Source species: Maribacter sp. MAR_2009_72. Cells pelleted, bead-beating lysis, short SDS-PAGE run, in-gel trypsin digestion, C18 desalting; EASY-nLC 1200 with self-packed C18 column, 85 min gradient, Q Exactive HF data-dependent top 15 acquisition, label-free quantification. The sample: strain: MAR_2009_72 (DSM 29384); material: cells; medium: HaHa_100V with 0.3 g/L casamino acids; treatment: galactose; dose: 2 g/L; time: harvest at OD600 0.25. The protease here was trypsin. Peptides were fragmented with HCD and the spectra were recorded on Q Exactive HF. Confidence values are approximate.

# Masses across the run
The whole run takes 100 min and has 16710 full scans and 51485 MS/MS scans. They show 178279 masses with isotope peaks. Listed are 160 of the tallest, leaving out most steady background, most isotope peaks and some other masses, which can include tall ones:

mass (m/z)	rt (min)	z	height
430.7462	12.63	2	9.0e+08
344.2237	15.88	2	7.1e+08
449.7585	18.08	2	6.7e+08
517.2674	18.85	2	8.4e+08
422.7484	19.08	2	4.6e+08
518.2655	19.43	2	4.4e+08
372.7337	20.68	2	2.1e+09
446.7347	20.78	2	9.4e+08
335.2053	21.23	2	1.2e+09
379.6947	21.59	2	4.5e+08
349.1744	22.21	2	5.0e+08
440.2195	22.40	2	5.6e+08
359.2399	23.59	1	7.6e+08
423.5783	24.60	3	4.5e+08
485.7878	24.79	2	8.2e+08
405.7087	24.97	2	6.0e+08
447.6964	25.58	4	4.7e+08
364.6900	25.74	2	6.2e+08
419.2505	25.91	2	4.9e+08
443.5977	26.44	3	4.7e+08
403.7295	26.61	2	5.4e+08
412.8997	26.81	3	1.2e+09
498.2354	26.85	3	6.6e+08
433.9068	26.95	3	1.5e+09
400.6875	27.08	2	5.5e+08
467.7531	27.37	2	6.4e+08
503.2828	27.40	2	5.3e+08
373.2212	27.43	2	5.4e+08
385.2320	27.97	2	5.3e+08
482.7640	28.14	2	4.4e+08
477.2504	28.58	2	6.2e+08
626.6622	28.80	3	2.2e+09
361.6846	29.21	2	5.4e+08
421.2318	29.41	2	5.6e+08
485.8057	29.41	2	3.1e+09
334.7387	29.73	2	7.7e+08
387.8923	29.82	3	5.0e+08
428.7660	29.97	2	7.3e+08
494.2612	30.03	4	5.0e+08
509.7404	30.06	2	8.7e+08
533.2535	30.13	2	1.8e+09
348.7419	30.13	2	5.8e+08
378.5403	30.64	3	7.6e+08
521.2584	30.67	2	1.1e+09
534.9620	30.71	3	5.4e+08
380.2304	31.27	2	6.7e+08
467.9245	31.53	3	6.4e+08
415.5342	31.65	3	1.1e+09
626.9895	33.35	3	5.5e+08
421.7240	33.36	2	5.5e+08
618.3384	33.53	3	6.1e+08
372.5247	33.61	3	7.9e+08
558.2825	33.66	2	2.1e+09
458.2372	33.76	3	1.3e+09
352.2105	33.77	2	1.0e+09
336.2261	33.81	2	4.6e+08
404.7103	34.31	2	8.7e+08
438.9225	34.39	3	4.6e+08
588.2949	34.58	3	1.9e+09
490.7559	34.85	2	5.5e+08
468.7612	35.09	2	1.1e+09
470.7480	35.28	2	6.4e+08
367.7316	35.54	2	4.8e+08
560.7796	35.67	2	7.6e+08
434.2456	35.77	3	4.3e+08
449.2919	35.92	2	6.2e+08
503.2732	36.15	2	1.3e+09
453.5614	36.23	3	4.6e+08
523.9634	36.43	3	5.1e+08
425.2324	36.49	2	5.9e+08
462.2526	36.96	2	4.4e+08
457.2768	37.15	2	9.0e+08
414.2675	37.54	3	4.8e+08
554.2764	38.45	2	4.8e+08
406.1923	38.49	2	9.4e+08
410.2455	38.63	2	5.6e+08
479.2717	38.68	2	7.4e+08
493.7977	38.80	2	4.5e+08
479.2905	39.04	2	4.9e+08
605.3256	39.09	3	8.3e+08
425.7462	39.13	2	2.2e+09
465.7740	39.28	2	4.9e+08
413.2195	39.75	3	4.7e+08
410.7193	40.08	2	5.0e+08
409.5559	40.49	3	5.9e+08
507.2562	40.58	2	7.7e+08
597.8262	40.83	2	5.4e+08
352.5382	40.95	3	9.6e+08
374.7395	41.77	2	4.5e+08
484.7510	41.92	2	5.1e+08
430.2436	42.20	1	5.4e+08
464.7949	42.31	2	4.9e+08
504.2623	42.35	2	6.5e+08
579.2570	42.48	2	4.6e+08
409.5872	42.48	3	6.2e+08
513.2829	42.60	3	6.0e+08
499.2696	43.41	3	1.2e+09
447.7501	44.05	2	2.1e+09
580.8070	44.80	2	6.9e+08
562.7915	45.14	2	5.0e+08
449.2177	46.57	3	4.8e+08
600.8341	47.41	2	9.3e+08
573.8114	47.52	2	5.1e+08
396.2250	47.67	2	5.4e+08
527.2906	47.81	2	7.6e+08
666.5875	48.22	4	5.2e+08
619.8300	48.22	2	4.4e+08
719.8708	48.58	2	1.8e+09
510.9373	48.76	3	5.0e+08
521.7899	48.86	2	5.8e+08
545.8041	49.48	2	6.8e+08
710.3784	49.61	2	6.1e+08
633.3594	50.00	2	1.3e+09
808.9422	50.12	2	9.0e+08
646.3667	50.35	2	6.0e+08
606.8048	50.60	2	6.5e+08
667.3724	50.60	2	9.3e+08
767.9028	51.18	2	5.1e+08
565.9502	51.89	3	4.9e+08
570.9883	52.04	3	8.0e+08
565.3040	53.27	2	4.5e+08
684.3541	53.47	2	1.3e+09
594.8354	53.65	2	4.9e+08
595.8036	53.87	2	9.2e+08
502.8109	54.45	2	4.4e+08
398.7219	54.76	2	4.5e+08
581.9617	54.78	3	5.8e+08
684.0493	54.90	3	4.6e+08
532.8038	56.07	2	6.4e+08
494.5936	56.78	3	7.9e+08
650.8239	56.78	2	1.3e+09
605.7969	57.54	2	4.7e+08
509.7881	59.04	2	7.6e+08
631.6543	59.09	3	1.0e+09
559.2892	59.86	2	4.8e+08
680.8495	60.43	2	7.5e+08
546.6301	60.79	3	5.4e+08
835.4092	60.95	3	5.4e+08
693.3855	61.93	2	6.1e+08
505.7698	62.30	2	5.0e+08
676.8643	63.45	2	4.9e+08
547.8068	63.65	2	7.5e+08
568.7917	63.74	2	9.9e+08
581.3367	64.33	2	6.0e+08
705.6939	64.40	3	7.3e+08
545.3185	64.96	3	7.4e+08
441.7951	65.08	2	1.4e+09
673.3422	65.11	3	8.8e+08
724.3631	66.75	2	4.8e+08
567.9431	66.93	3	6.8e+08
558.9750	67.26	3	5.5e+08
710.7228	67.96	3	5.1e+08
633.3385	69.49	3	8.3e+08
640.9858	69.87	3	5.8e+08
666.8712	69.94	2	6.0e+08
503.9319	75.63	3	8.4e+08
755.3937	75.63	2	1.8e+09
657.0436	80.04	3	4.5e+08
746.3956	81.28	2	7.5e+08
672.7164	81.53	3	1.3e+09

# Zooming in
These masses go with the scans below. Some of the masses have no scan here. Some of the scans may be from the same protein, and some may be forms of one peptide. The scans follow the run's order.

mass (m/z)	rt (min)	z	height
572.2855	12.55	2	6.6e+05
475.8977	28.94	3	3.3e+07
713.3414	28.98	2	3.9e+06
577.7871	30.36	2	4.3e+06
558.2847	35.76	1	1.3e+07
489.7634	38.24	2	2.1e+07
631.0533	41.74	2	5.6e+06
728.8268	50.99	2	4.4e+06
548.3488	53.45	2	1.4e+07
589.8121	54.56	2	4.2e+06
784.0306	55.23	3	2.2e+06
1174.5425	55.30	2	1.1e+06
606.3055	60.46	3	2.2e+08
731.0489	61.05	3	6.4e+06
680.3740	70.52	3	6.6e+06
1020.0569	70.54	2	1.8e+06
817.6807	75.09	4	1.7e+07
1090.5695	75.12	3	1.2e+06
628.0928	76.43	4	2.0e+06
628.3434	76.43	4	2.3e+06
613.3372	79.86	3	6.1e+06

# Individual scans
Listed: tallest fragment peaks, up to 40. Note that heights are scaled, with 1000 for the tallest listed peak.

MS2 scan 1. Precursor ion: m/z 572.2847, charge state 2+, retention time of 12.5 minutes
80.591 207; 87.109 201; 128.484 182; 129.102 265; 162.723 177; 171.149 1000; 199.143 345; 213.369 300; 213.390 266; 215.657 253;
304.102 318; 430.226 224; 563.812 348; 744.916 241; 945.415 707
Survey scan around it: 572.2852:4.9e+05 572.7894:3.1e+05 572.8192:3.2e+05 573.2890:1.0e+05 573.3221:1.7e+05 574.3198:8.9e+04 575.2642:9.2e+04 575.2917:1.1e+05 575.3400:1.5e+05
Ion assignments:
ion	m/z
y4	430.226
y9	945.415
b2	199.143
y1-H2O	129.102
a2	171.149
Leading candidate: VVSQDNAGPEK
Posterior probability: 0.60

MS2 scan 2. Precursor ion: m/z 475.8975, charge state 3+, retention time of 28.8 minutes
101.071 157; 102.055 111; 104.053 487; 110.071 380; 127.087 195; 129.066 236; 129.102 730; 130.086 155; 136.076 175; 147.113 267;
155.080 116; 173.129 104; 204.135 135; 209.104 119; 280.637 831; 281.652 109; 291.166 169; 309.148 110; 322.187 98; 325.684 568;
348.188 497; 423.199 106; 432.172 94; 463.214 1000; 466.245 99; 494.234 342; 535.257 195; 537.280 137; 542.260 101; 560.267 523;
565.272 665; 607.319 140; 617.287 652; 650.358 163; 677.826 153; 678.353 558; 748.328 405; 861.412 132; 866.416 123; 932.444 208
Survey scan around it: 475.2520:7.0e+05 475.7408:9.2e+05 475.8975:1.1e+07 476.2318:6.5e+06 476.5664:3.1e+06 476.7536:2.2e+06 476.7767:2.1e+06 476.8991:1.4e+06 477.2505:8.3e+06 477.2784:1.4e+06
Ion assignments:
ion	m/z
y1	147.113
y6	678.353
y8	866.416
b4	560.267
b4 2+	280.637
b5	617.287
b5 2+	309.148
b6	748.328
y1-H2O	129.102
y1-NH3	130.086
b4-H2O	542.260
MHY internal	432.172
imm M	104.053
imm H	110.071
imm Y	136.076
Leading candidate: KMHYGMDFTAPK
Posterior probability: 0.30

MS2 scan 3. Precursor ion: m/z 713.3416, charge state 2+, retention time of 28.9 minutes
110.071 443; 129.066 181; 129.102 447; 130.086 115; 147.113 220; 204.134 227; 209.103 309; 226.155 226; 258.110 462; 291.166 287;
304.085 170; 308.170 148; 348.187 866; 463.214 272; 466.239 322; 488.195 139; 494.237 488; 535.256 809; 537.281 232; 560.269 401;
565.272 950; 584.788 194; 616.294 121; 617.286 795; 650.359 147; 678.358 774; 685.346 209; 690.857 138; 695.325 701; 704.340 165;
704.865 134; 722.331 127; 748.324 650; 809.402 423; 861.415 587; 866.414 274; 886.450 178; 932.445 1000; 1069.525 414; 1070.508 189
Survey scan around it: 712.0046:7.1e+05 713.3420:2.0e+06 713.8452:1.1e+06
Ion assignments: none
Leading candidate: none found

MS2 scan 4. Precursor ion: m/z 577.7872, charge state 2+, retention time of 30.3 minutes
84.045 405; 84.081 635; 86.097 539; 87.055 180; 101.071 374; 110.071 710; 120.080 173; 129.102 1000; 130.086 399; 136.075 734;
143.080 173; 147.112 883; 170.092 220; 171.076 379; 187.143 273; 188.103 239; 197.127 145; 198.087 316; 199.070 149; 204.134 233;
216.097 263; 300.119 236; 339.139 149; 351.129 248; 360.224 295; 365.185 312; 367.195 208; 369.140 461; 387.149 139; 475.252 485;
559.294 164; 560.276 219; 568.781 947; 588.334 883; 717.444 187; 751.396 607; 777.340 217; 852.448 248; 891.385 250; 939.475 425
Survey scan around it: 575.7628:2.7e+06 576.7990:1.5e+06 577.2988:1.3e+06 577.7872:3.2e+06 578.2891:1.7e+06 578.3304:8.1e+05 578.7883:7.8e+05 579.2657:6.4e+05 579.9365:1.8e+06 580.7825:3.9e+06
Ion assignments:
ion	m/z
y1	147.112
y3	360.224
y4	475.252
y5	588.334
y6	751.396
y7	852.448
y8	939.475
b2	216.097
y1-H2O	129.102
y1-NH3	130.086
y6-H2O 2+	367.195
b2-H2O	198.087
b2-NH3	199.070
b4-NH3	387.149
b7-H2O	777.340
b8-H2O	891.385
a1	101.071
a2	188.103
precursor-H2O 2+	568.781
imm Q-NH3	84.045
imm K-NH3	84.081
imm L/I	86.097
imm N	87.055
imm Y	136.075
Leading candidate: QSSTYLDNVK
Posterior probability: 0.99

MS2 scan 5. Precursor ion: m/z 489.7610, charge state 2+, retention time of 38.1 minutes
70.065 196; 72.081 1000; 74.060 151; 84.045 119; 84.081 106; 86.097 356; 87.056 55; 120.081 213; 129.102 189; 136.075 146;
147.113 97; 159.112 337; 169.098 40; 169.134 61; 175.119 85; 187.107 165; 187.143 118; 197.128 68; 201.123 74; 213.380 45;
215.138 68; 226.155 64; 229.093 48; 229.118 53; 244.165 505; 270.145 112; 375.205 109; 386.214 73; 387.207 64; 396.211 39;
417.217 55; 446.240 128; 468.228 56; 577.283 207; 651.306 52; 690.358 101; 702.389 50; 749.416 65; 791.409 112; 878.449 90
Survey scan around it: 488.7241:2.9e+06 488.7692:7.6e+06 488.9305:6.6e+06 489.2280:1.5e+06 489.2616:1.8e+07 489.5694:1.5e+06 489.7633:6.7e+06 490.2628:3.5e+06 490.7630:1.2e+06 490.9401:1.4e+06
Ion assignments:
ion	m/z
y1	147.113
y2	244.165
y3	375.205
y4	446.240
y5	577.283
y6	690.358
y7	791.409
y7 2+	396.211
y8	878.449
b2	187.107
y1-H2O	129.102
y2-H2O	226.155
y7-H2O 2+	387.207
b2-H2O	169.098
b3-H2O	270.145
a2	159.112
TL-CO internal	187.143
TL-H2O internal	197.128
TL internal	215.138
TLMA internal	417.217
imm P	70.065
imm V	72.081
imm T	74.060
imm K-NH3	84.081
imm L/I	86.097
Leading candidate: VSTLMAMPK isolated at M+1
Posterior probability: 0.99

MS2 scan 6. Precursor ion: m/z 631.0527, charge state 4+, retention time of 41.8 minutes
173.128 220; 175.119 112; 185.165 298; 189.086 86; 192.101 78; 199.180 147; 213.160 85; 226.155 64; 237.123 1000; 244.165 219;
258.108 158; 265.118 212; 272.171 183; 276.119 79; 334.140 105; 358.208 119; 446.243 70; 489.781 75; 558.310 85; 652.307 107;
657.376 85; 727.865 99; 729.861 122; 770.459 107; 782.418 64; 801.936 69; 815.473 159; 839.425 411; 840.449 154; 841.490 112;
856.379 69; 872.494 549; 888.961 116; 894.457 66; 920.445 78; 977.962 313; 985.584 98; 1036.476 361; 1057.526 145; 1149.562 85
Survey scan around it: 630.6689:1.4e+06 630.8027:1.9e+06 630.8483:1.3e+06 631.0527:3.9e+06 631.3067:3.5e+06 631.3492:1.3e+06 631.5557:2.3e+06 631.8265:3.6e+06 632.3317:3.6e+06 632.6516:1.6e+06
Ion assignments:
ion	m/z
y2	244.165
y3	358.208
y5	657.376
y6	770.459
y7	841.490
y8 2+	489.781
y9 2+	558.310
y12 2+	727.865
y16 2+	920.445
y17 2+	977.962
y17 3+	652.307
b2	265.118
y2-H2O	226.155
a2	237.123
Leading candidate: TYTSIN(deam)GDNVHSDHHALWINPK isolated at M+1
Posterior probability: 0.90

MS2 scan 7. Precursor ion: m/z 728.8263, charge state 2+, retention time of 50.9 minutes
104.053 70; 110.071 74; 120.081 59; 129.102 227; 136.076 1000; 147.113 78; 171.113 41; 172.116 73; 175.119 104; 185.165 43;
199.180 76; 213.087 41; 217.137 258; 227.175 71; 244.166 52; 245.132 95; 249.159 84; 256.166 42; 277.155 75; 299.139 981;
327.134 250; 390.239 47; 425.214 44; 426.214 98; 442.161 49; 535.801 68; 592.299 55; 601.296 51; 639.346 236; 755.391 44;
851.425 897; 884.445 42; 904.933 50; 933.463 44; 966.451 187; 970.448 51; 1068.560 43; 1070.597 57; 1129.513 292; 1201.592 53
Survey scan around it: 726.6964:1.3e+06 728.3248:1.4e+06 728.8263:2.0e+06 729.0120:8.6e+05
Ion assignments:
ion	m/z
y1	175.119
y3	425.214
y5	639.346
y7	851.425
y7 2+	426.214
y8	966.451
y9	1129.513
b2	327.134
a2	299.139
DP internal	213.087
YYD internal	442.161
imm Y	136.076
Leading candidate: YYYDPDTLSYR isolated at M+1
Posterior probability: 0.99

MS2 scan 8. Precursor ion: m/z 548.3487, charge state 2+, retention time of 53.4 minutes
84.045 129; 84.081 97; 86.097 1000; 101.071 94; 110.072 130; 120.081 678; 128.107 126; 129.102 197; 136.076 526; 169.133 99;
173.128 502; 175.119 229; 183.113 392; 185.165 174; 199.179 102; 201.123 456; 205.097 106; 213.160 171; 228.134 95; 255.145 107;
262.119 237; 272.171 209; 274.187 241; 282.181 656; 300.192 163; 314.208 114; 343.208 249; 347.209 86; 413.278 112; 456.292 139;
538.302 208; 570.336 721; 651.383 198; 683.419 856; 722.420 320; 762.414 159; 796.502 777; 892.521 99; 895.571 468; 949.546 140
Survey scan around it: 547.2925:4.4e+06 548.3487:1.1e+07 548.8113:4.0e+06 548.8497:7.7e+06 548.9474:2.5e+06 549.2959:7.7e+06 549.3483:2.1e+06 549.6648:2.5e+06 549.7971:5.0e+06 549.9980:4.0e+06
Ion assignments:
ion	m/z
y1	175.119
y2	272.171
y3	343.208
y4	456.292
y5	570.336
y6	683.419
y7	796.502
y8	895.571
b2	201.123
b3	300.192
b4	413.278
y2-NH3	255.145
b2-H2O	183.113
b3-H2O	282.181
a2	173.128
VL-CO internal	185.165
VL internal	213.160
IN internal	228.134
TVL internal	314.208
imm L/I	86.097
Leading candidate: VTVLINLAPR
Posterior probability: 0.99
Looks chimeric with: FGGLALYTVR (2+, m/z 548.81): b2 205.097, b3 262.119, y2 274.187, y4 538.302, y5 651.383, y6 722.420, y8 892.521, y9 949.546

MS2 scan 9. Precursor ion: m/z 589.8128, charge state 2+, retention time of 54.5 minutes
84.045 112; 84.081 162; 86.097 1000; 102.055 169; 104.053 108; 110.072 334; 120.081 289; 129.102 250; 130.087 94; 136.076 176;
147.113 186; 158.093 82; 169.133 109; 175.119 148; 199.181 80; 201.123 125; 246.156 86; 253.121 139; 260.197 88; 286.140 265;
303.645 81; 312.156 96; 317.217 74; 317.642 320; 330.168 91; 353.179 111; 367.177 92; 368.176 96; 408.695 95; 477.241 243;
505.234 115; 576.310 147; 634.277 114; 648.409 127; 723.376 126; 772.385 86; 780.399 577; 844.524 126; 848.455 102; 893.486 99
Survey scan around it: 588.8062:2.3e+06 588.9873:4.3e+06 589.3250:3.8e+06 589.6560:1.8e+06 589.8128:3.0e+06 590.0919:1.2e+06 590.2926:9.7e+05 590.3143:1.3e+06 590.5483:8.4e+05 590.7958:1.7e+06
Ion assignments:
ion	m/z
y1	175.119
y5	477.241
y6	576.310
y7	723.376
y8	780.399
y9	893.486
b3	286.140
y1-NH3	158.093
imm L/I	86.097
imm F	120.081
Leading candidate: GDLIGFVGSTGR
Posterior probability: 0.98
Looks chimeric with: HMVHEVTSPVAFLGIK (3+, m/z 588.99): y1 147.113, y2 260.197, y3 317.217, b3 368.176, b4 505.234, b5 634.277, y6 648.409, y8 844.524

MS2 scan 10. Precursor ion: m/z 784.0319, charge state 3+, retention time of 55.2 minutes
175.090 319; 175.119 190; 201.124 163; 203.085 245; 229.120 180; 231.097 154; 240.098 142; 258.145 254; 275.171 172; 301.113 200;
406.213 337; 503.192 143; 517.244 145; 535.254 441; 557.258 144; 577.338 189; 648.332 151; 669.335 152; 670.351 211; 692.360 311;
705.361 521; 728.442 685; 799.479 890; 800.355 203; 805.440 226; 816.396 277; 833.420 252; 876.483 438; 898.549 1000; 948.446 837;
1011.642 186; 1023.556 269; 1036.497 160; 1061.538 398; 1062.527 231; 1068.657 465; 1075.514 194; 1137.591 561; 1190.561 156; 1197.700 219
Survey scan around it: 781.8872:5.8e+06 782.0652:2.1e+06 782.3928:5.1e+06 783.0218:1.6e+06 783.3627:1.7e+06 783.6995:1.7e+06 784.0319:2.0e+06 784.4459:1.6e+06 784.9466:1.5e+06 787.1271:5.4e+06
Ion assignments:
ion	m/z
y2	275.171
y3	406.213
y4	535.254
y6	705.361
y7	833.420
y8	948.446
y9	1061.538
b2	203.085
b5	503.192
b8	800.355
y2-NH3	258.145
y4-H2O	517.244
y7-NH3	816.396
a2	175.090
ADN internal	301.113
Leading candidate: AMADNPSLTEEQIDQGIEMQK isolated at M+2
Posterior probability: 0.98

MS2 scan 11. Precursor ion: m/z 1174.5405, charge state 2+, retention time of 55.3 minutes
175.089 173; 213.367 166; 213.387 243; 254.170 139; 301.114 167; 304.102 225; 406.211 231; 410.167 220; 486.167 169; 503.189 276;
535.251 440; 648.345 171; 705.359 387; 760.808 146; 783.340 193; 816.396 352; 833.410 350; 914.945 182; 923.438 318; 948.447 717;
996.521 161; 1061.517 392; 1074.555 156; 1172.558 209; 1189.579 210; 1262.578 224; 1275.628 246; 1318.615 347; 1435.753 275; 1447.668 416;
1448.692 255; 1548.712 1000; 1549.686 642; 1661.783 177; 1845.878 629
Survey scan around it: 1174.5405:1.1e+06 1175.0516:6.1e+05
Ion assignments:
ion	m/z
y3	406.211
y4	535.251
y5	648.345
y6	705.359
y7	833.410
y8	948.447
y9	1061.517
y10	1189.579
y11	1318.615
y12	1447.668
y13	1548.712
y14	1661.783
y16	1845.878
y16 2+	923.438
b5	503.189
y7-NH3	816.396
y10-NH3	1172.558
y16-NH3 2+	914.945
b5-NH3	486.167
b8-NH3	783.340
a2	175.089
ADN internal	301.114
Leading candidate: AMADNPSLTEEQIDQGIEMQK
Posterior probability: 0.99

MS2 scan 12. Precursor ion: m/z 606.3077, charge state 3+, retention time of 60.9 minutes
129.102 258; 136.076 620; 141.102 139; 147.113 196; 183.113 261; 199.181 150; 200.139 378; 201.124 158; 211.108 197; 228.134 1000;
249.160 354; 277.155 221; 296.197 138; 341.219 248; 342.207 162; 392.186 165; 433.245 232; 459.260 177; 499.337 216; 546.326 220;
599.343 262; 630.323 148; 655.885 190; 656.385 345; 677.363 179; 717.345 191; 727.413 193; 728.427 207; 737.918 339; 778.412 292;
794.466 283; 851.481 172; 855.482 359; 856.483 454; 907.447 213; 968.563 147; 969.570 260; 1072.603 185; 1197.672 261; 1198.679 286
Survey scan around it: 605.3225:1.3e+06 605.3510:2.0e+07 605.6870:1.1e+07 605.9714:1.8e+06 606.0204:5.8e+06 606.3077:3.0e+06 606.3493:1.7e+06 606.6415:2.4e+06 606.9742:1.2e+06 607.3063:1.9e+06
Ion assignments:
ion	m/z
y1	147.113
y4	433.245
y5	546.326
y6	677.363
b3	342.207
b7	778.412
b8	907.447
y1-H2O	129.102
a2	199.181
Leading candidate: LIDHAIDEMTMITGQK isolated at M+1
Posterior probability: 0.90
Looks chimeric with: INLYIDLIQNNPVRK (3+, m/z 605.02): b2 228.134, b3 341.219, y4 499.337, y7 855.482, y8 968.563

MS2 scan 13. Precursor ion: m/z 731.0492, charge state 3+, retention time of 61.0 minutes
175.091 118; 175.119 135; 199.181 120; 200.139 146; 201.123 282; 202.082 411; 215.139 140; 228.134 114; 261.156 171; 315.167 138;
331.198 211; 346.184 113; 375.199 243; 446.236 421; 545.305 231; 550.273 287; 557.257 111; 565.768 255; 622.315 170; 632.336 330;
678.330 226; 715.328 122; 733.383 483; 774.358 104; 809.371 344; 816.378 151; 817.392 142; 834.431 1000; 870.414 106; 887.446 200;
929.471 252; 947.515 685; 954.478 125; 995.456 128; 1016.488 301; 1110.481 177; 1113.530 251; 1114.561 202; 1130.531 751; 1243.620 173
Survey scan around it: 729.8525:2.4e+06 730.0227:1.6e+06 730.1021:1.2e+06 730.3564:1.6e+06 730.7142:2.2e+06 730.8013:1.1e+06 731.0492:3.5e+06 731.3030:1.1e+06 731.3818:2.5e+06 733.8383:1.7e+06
Ion assignments:
ion	m/z
y2	261.156
y3	375.199
y4	446.236
y5	545.305
y6	632.336
y7	733.383
y8	834.431
y9	947.515
b2	202.082
b3	315.167
b7	774.358
b8	887.446
b9	1016.488
b10	1130.531
b10 2+	565.768
b11	1243.620
b11 2+	622.315
b8-NH3	870.414
b10-NH3 2+	557.257
NL-CO internal	200.139
LT internal	215.139
NL internal	228.134
Leading candidate: SNLTKDDLENILTTSVANNK isolated at M+1
Posterior probability: 0.99

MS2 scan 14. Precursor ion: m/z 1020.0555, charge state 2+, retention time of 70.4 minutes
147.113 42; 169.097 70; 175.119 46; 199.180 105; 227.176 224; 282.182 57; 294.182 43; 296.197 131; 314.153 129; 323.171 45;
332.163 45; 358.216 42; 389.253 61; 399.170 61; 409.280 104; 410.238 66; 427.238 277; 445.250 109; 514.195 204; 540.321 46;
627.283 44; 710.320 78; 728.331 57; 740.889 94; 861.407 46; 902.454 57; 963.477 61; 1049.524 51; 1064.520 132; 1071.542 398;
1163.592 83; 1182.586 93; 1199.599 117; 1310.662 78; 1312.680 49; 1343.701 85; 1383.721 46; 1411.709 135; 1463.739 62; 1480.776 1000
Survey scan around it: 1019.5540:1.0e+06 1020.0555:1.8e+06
Ion assignments:
ion	m/z
y1	175.119
y3	389.253
y7	861.407
y9	1071.542
y10	1199.599
y11	1312.680
y12	1383.721
y13	1480.776
y13 2+	740.889
b2	227.176
b3	358.216
b4	445.250
y10-NH3	1182.586
y13-NH3	1463.739
b4-H2O	427.238
b5-H2O	540.321
a2	199.180
PA internal	169.097
IPA internal	282.182
LMS-H2O internal	314.153
LMS internal	332.163
PAIQ internal	410.238
Leading candidate: LLMSIPAIQPINNEDLTR isolated at M+1
Posterior probability: 0.99

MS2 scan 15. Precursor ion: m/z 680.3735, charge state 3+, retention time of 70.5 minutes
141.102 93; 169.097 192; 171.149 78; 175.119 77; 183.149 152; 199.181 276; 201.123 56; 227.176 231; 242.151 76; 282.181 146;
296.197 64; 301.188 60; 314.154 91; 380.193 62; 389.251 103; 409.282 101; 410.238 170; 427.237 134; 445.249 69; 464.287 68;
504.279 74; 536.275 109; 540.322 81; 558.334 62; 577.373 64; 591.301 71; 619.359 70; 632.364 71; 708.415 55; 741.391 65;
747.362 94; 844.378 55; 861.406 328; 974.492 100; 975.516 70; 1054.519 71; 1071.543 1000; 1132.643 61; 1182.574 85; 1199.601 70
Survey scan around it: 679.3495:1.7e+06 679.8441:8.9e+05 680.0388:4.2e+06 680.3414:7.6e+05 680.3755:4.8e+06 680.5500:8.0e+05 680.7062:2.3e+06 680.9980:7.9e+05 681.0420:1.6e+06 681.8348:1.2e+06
Ion assignments:
ion	m/z
y1	175.119
y3	389.251
y4	504.279
y6	747.362
y7	861.406
y8	974.492
y9	1071.543
y9 2+	536.275
y10	1199.601
b2	227.176
b4	445.249
b5	558.334
y7-NH3	844.378
y9-NH3	1054.519
y10-NH3	1182.574
y10-H2O 2+	591.301
b4-H2O	427.237
b5-H2O	540.322
b7-H2O	708.415
a2	199.181
PA-CO internal	141.102
PA internal	169.097
SI internal	201.123
IQ internal	242.151
IPA internal	282.181
PAIQ internal	410.238
Leading candidate: LLMSIPAIQPINNEDLTR isolated at M+1
Posterior probability: 0.99

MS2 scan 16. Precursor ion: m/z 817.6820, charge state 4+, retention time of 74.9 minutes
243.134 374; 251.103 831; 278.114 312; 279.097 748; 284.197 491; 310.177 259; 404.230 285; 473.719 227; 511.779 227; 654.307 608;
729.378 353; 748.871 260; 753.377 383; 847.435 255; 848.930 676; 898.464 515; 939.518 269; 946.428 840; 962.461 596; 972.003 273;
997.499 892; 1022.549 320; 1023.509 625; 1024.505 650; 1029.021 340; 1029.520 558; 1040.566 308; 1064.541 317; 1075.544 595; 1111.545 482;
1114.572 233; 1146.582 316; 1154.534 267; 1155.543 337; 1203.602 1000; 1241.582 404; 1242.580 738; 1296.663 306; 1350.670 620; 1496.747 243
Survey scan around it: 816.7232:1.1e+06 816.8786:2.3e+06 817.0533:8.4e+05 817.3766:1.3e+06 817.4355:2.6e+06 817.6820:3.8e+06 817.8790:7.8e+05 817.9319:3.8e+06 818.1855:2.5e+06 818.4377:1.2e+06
Ion assignments:
ion	m/z
y2	310.177
y5	654.307
y6	753.377
y8	997.499
y9	1111.545
y11	1296.663
y13	1496.747
y13 2+	748.871
y15 2+	848.930
y16 2+	898.464
y17 2+	972.003
y18 2+	1029.021
y19 2+	1064.541
b2	243.134
b6	729.378
b8	939.518
b9	1040.566
b9-H2O	1022.549
b9-H2O 2+	511.779
y18 2+ isotope	1029.520
Leading candidate: LEQEKTPITVANFVSLAEGKNPFVSEQYK isolated at M+1
Posterior probability: 0.98

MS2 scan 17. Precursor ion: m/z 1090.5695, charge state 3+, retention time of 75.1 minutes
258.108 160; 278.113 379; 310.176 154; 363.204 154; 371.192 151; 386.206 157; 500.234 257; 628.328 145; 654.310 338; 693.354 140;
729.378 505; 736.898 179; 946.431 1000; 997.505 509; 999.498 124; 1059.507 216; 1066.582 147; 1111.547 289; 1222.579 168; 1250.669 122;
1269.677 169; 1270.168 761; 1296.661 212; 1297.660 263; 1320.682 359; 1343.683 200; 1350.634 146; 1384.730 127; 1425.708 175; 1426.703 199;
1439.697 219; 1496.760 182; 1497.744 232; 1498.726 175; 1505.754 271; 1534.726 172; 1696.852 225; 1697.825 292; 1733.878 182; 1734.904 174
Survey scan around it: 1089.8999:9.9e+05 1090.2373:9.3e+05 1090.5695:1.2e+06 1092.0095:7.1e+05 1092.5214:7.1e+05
Ion assignments:
ion	m/z
y2	310.176
y5	654.310
y8	997.505
y9	1111.547
y11	1296.661
y12	1425.708
y13	1496.760
y15	1696.852
y23 2+	1270.168
y24 2+	1320.682
y25 2+	1384.730
b3	371.192
b4	500.234
b5	628.328
b6	729.378
b13 2+	736.898
EQ internal	258.108
QEK internal	386.206
y11 isotope	1297.660
y12 isotope	1426.703
Leading candidate: LEQEKTPITVAN(deam)FVSLAEGKNPFVSEQYK isolated at M+2
Posterior probability: 0.90

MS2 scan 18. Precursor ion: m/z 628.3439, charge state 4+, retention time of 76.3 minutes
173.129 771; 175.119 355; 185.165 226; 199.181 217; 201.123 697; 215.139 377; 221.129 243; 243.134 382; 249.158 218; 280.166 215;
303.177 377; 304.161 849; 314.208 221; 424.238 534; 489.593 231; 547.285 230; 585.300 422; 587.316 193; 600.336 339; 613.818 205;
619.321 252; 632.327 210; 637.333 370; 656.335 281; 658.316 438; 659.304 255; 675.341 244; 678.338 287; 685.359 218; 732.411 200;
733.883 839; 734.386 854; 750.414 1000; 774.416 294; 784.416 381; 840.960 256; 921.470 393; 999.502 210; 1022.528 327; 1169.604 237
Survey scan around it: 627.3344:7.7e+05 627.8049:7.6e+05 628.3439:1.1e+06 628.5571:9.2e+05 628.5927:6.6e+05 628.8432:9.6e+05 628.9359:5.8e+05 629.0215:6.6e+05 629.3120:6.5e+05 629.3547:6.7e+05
Ion assignments:
ion	m/z
y1	175.119
y2	304.161
y4	547.285
y6	774.416
y7	921.470
y8	1022.528
y9	1169.604
y9 2+	585.300
y11 2+	685.359
y12 2+	733.883
y12 3+	489.593
y15 3+	587.316
b6	637.333
b7	750.414
b8 2+	424.238
b6-H2O	619.321
b7-H2O	732.411
a2	201.123
TI internal	215.139
y12 2+ isotope	734.386
Leading candidate: DLGHTIIPPVPSLFTFNIKDER isolated at M+1
Posterior probability: 0.99

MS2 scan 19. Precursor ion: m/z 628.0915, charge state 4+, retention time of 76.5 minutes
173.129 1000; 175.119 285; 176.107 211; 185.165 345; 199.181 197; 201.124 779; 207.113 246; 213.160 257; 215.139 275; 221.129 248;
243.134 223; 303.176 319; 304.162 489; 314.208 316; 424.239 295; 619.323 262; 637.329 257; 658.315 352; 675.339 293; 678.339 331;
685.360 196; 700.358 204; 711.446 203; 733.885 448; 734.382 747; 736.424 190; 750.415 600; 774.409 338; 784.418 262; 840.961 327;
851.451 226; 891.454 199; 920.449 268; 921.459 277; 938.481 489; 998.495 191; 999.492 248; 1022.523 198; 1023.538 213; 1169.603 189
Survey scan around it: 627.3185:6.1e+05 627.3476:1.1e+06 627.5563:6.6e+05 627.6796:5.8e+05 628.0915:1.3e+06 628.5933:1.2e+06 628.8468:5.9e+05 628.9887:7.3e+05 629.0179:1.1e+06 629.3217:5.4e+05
Ion assignments:
ion	m/z
y1	175.119
y2	304.162
y6	774.409
y8	1022.523
y9	1169.603
y11 2+	685.360
y12 2+	733.885
b6	637.329
b7	750.415
b8 2+	424.239
b6-H2O	619.323
a2	201.124
y12 2+ isotope	734.382
Leading candidate: DLGHTIIPPVPSLFTFNIKDER
Posterior probability: 0.90

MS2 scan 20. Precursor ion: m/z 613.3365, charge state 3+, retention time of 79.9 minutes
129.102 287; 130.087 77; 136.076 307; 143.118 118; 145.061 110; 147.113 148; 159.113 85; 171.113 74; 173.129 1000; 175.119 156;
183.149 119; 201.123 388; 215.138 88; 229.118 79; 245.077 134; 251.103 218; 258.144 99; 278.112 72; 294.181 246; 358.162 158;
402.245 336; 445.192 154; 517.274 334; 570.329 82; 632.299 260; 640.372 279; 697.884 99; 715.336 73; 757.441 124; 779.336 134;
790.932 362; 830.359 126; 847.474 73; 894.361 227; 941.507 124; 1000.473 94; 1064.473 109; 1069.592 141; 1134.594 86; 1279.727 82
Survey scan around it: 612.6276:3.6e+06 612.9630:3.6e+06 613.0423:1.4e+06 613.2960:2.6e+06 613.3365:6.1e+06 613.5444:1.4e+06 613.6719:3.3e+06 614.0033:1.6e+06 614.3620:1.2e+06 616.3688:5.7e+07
Ion assignments:
ion	m/z
y1	147.113
y2	294.181
y4	570.329
y8	1069.592
y10	1279.727
y10 2+	640.372
y11 2+	697.884
y13 2+	790.932
y14 2+	847.474
b2	145.061
b3	258.144
y1-H2O	129.102
y1-NH3	130.087
imm Y	136.076
Leading candidate: SGLSVDPIKELEYIFK
Posterior probability: 0.99

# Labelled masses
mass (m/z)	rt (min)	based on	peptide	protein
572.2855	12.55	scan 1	VVSQDNAGPEK (uncertain)	-
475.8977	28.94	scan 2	KMHYGMDFTAPK (only a guess)	Peptidase family M23 (A0A1H4JQG9), if the peptide is right
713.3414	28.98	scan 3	unknown	-
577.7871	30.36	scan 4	QSSTYLDNVK	-
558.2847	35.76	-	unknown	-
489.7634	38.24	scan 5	VSTLMAMPK isolated at M+1	-
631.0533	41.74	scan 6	TYTSIN(deam)GDNVHSDHHALWINPK isolated at M+1	-
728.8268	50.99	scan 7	YYYDPDTLSYR isolated at M+1	Peptidase family M23 (A0A1H4JQG9)
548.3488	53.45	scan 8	VTVLINLAPR	-
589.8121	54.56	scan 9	GDLIGFVGSTGR	Peptidase family M23 (A0A1H4JQG9)
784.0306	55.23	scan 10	AMADNPSLTEEQIDQGIEMQK isolated at M+2	-
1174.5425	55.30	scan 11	AMADNPSLTEEQIDQGIEMQK	-
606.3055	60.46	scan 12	LIDHAIDEMTMITGQK isolated at M+1	rplE
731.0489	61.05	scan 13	SNLTKDDLENILTTSVANNK isolated at M+1	-
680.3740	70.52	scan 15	LLMSIPAIQPINNEDLTR isolated at M+1	Peptidase family M23 (A0A1H4JQG9)
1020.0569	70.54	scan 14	LLMSIPAIQPINNEDLTR isolated at M+1	Peptidase family M23 (A0A1H4JQG9)
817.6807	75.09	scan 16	LEQEKTPITVANFVSLAEGKNPFVSEQYK isolated at M+1	-
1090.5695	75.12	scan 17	LEQEKTPITVAN(deam)FVSLAEGKNPFVSEQYK isolated at M+2	-
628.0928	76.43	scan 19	DLGHTIIPPVPSLFTFNIKDER	-
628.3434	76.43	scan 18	DLGHTIIPPVPSLFTFNIKDER isolated at M+1	-
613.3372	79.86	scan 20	SGLSVDPIKELEYIFK	-

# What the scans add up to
- Scans 7, 9, 14 and 15: 3 peptides of Peptidase family M23 (SAMN05192540_0512, A0A1H4JQG9, Maribacter dokdonensis). These scans cover residues 6-16, 167-184 and 267-278 of its 325 residues. Scan 2 may belong here too.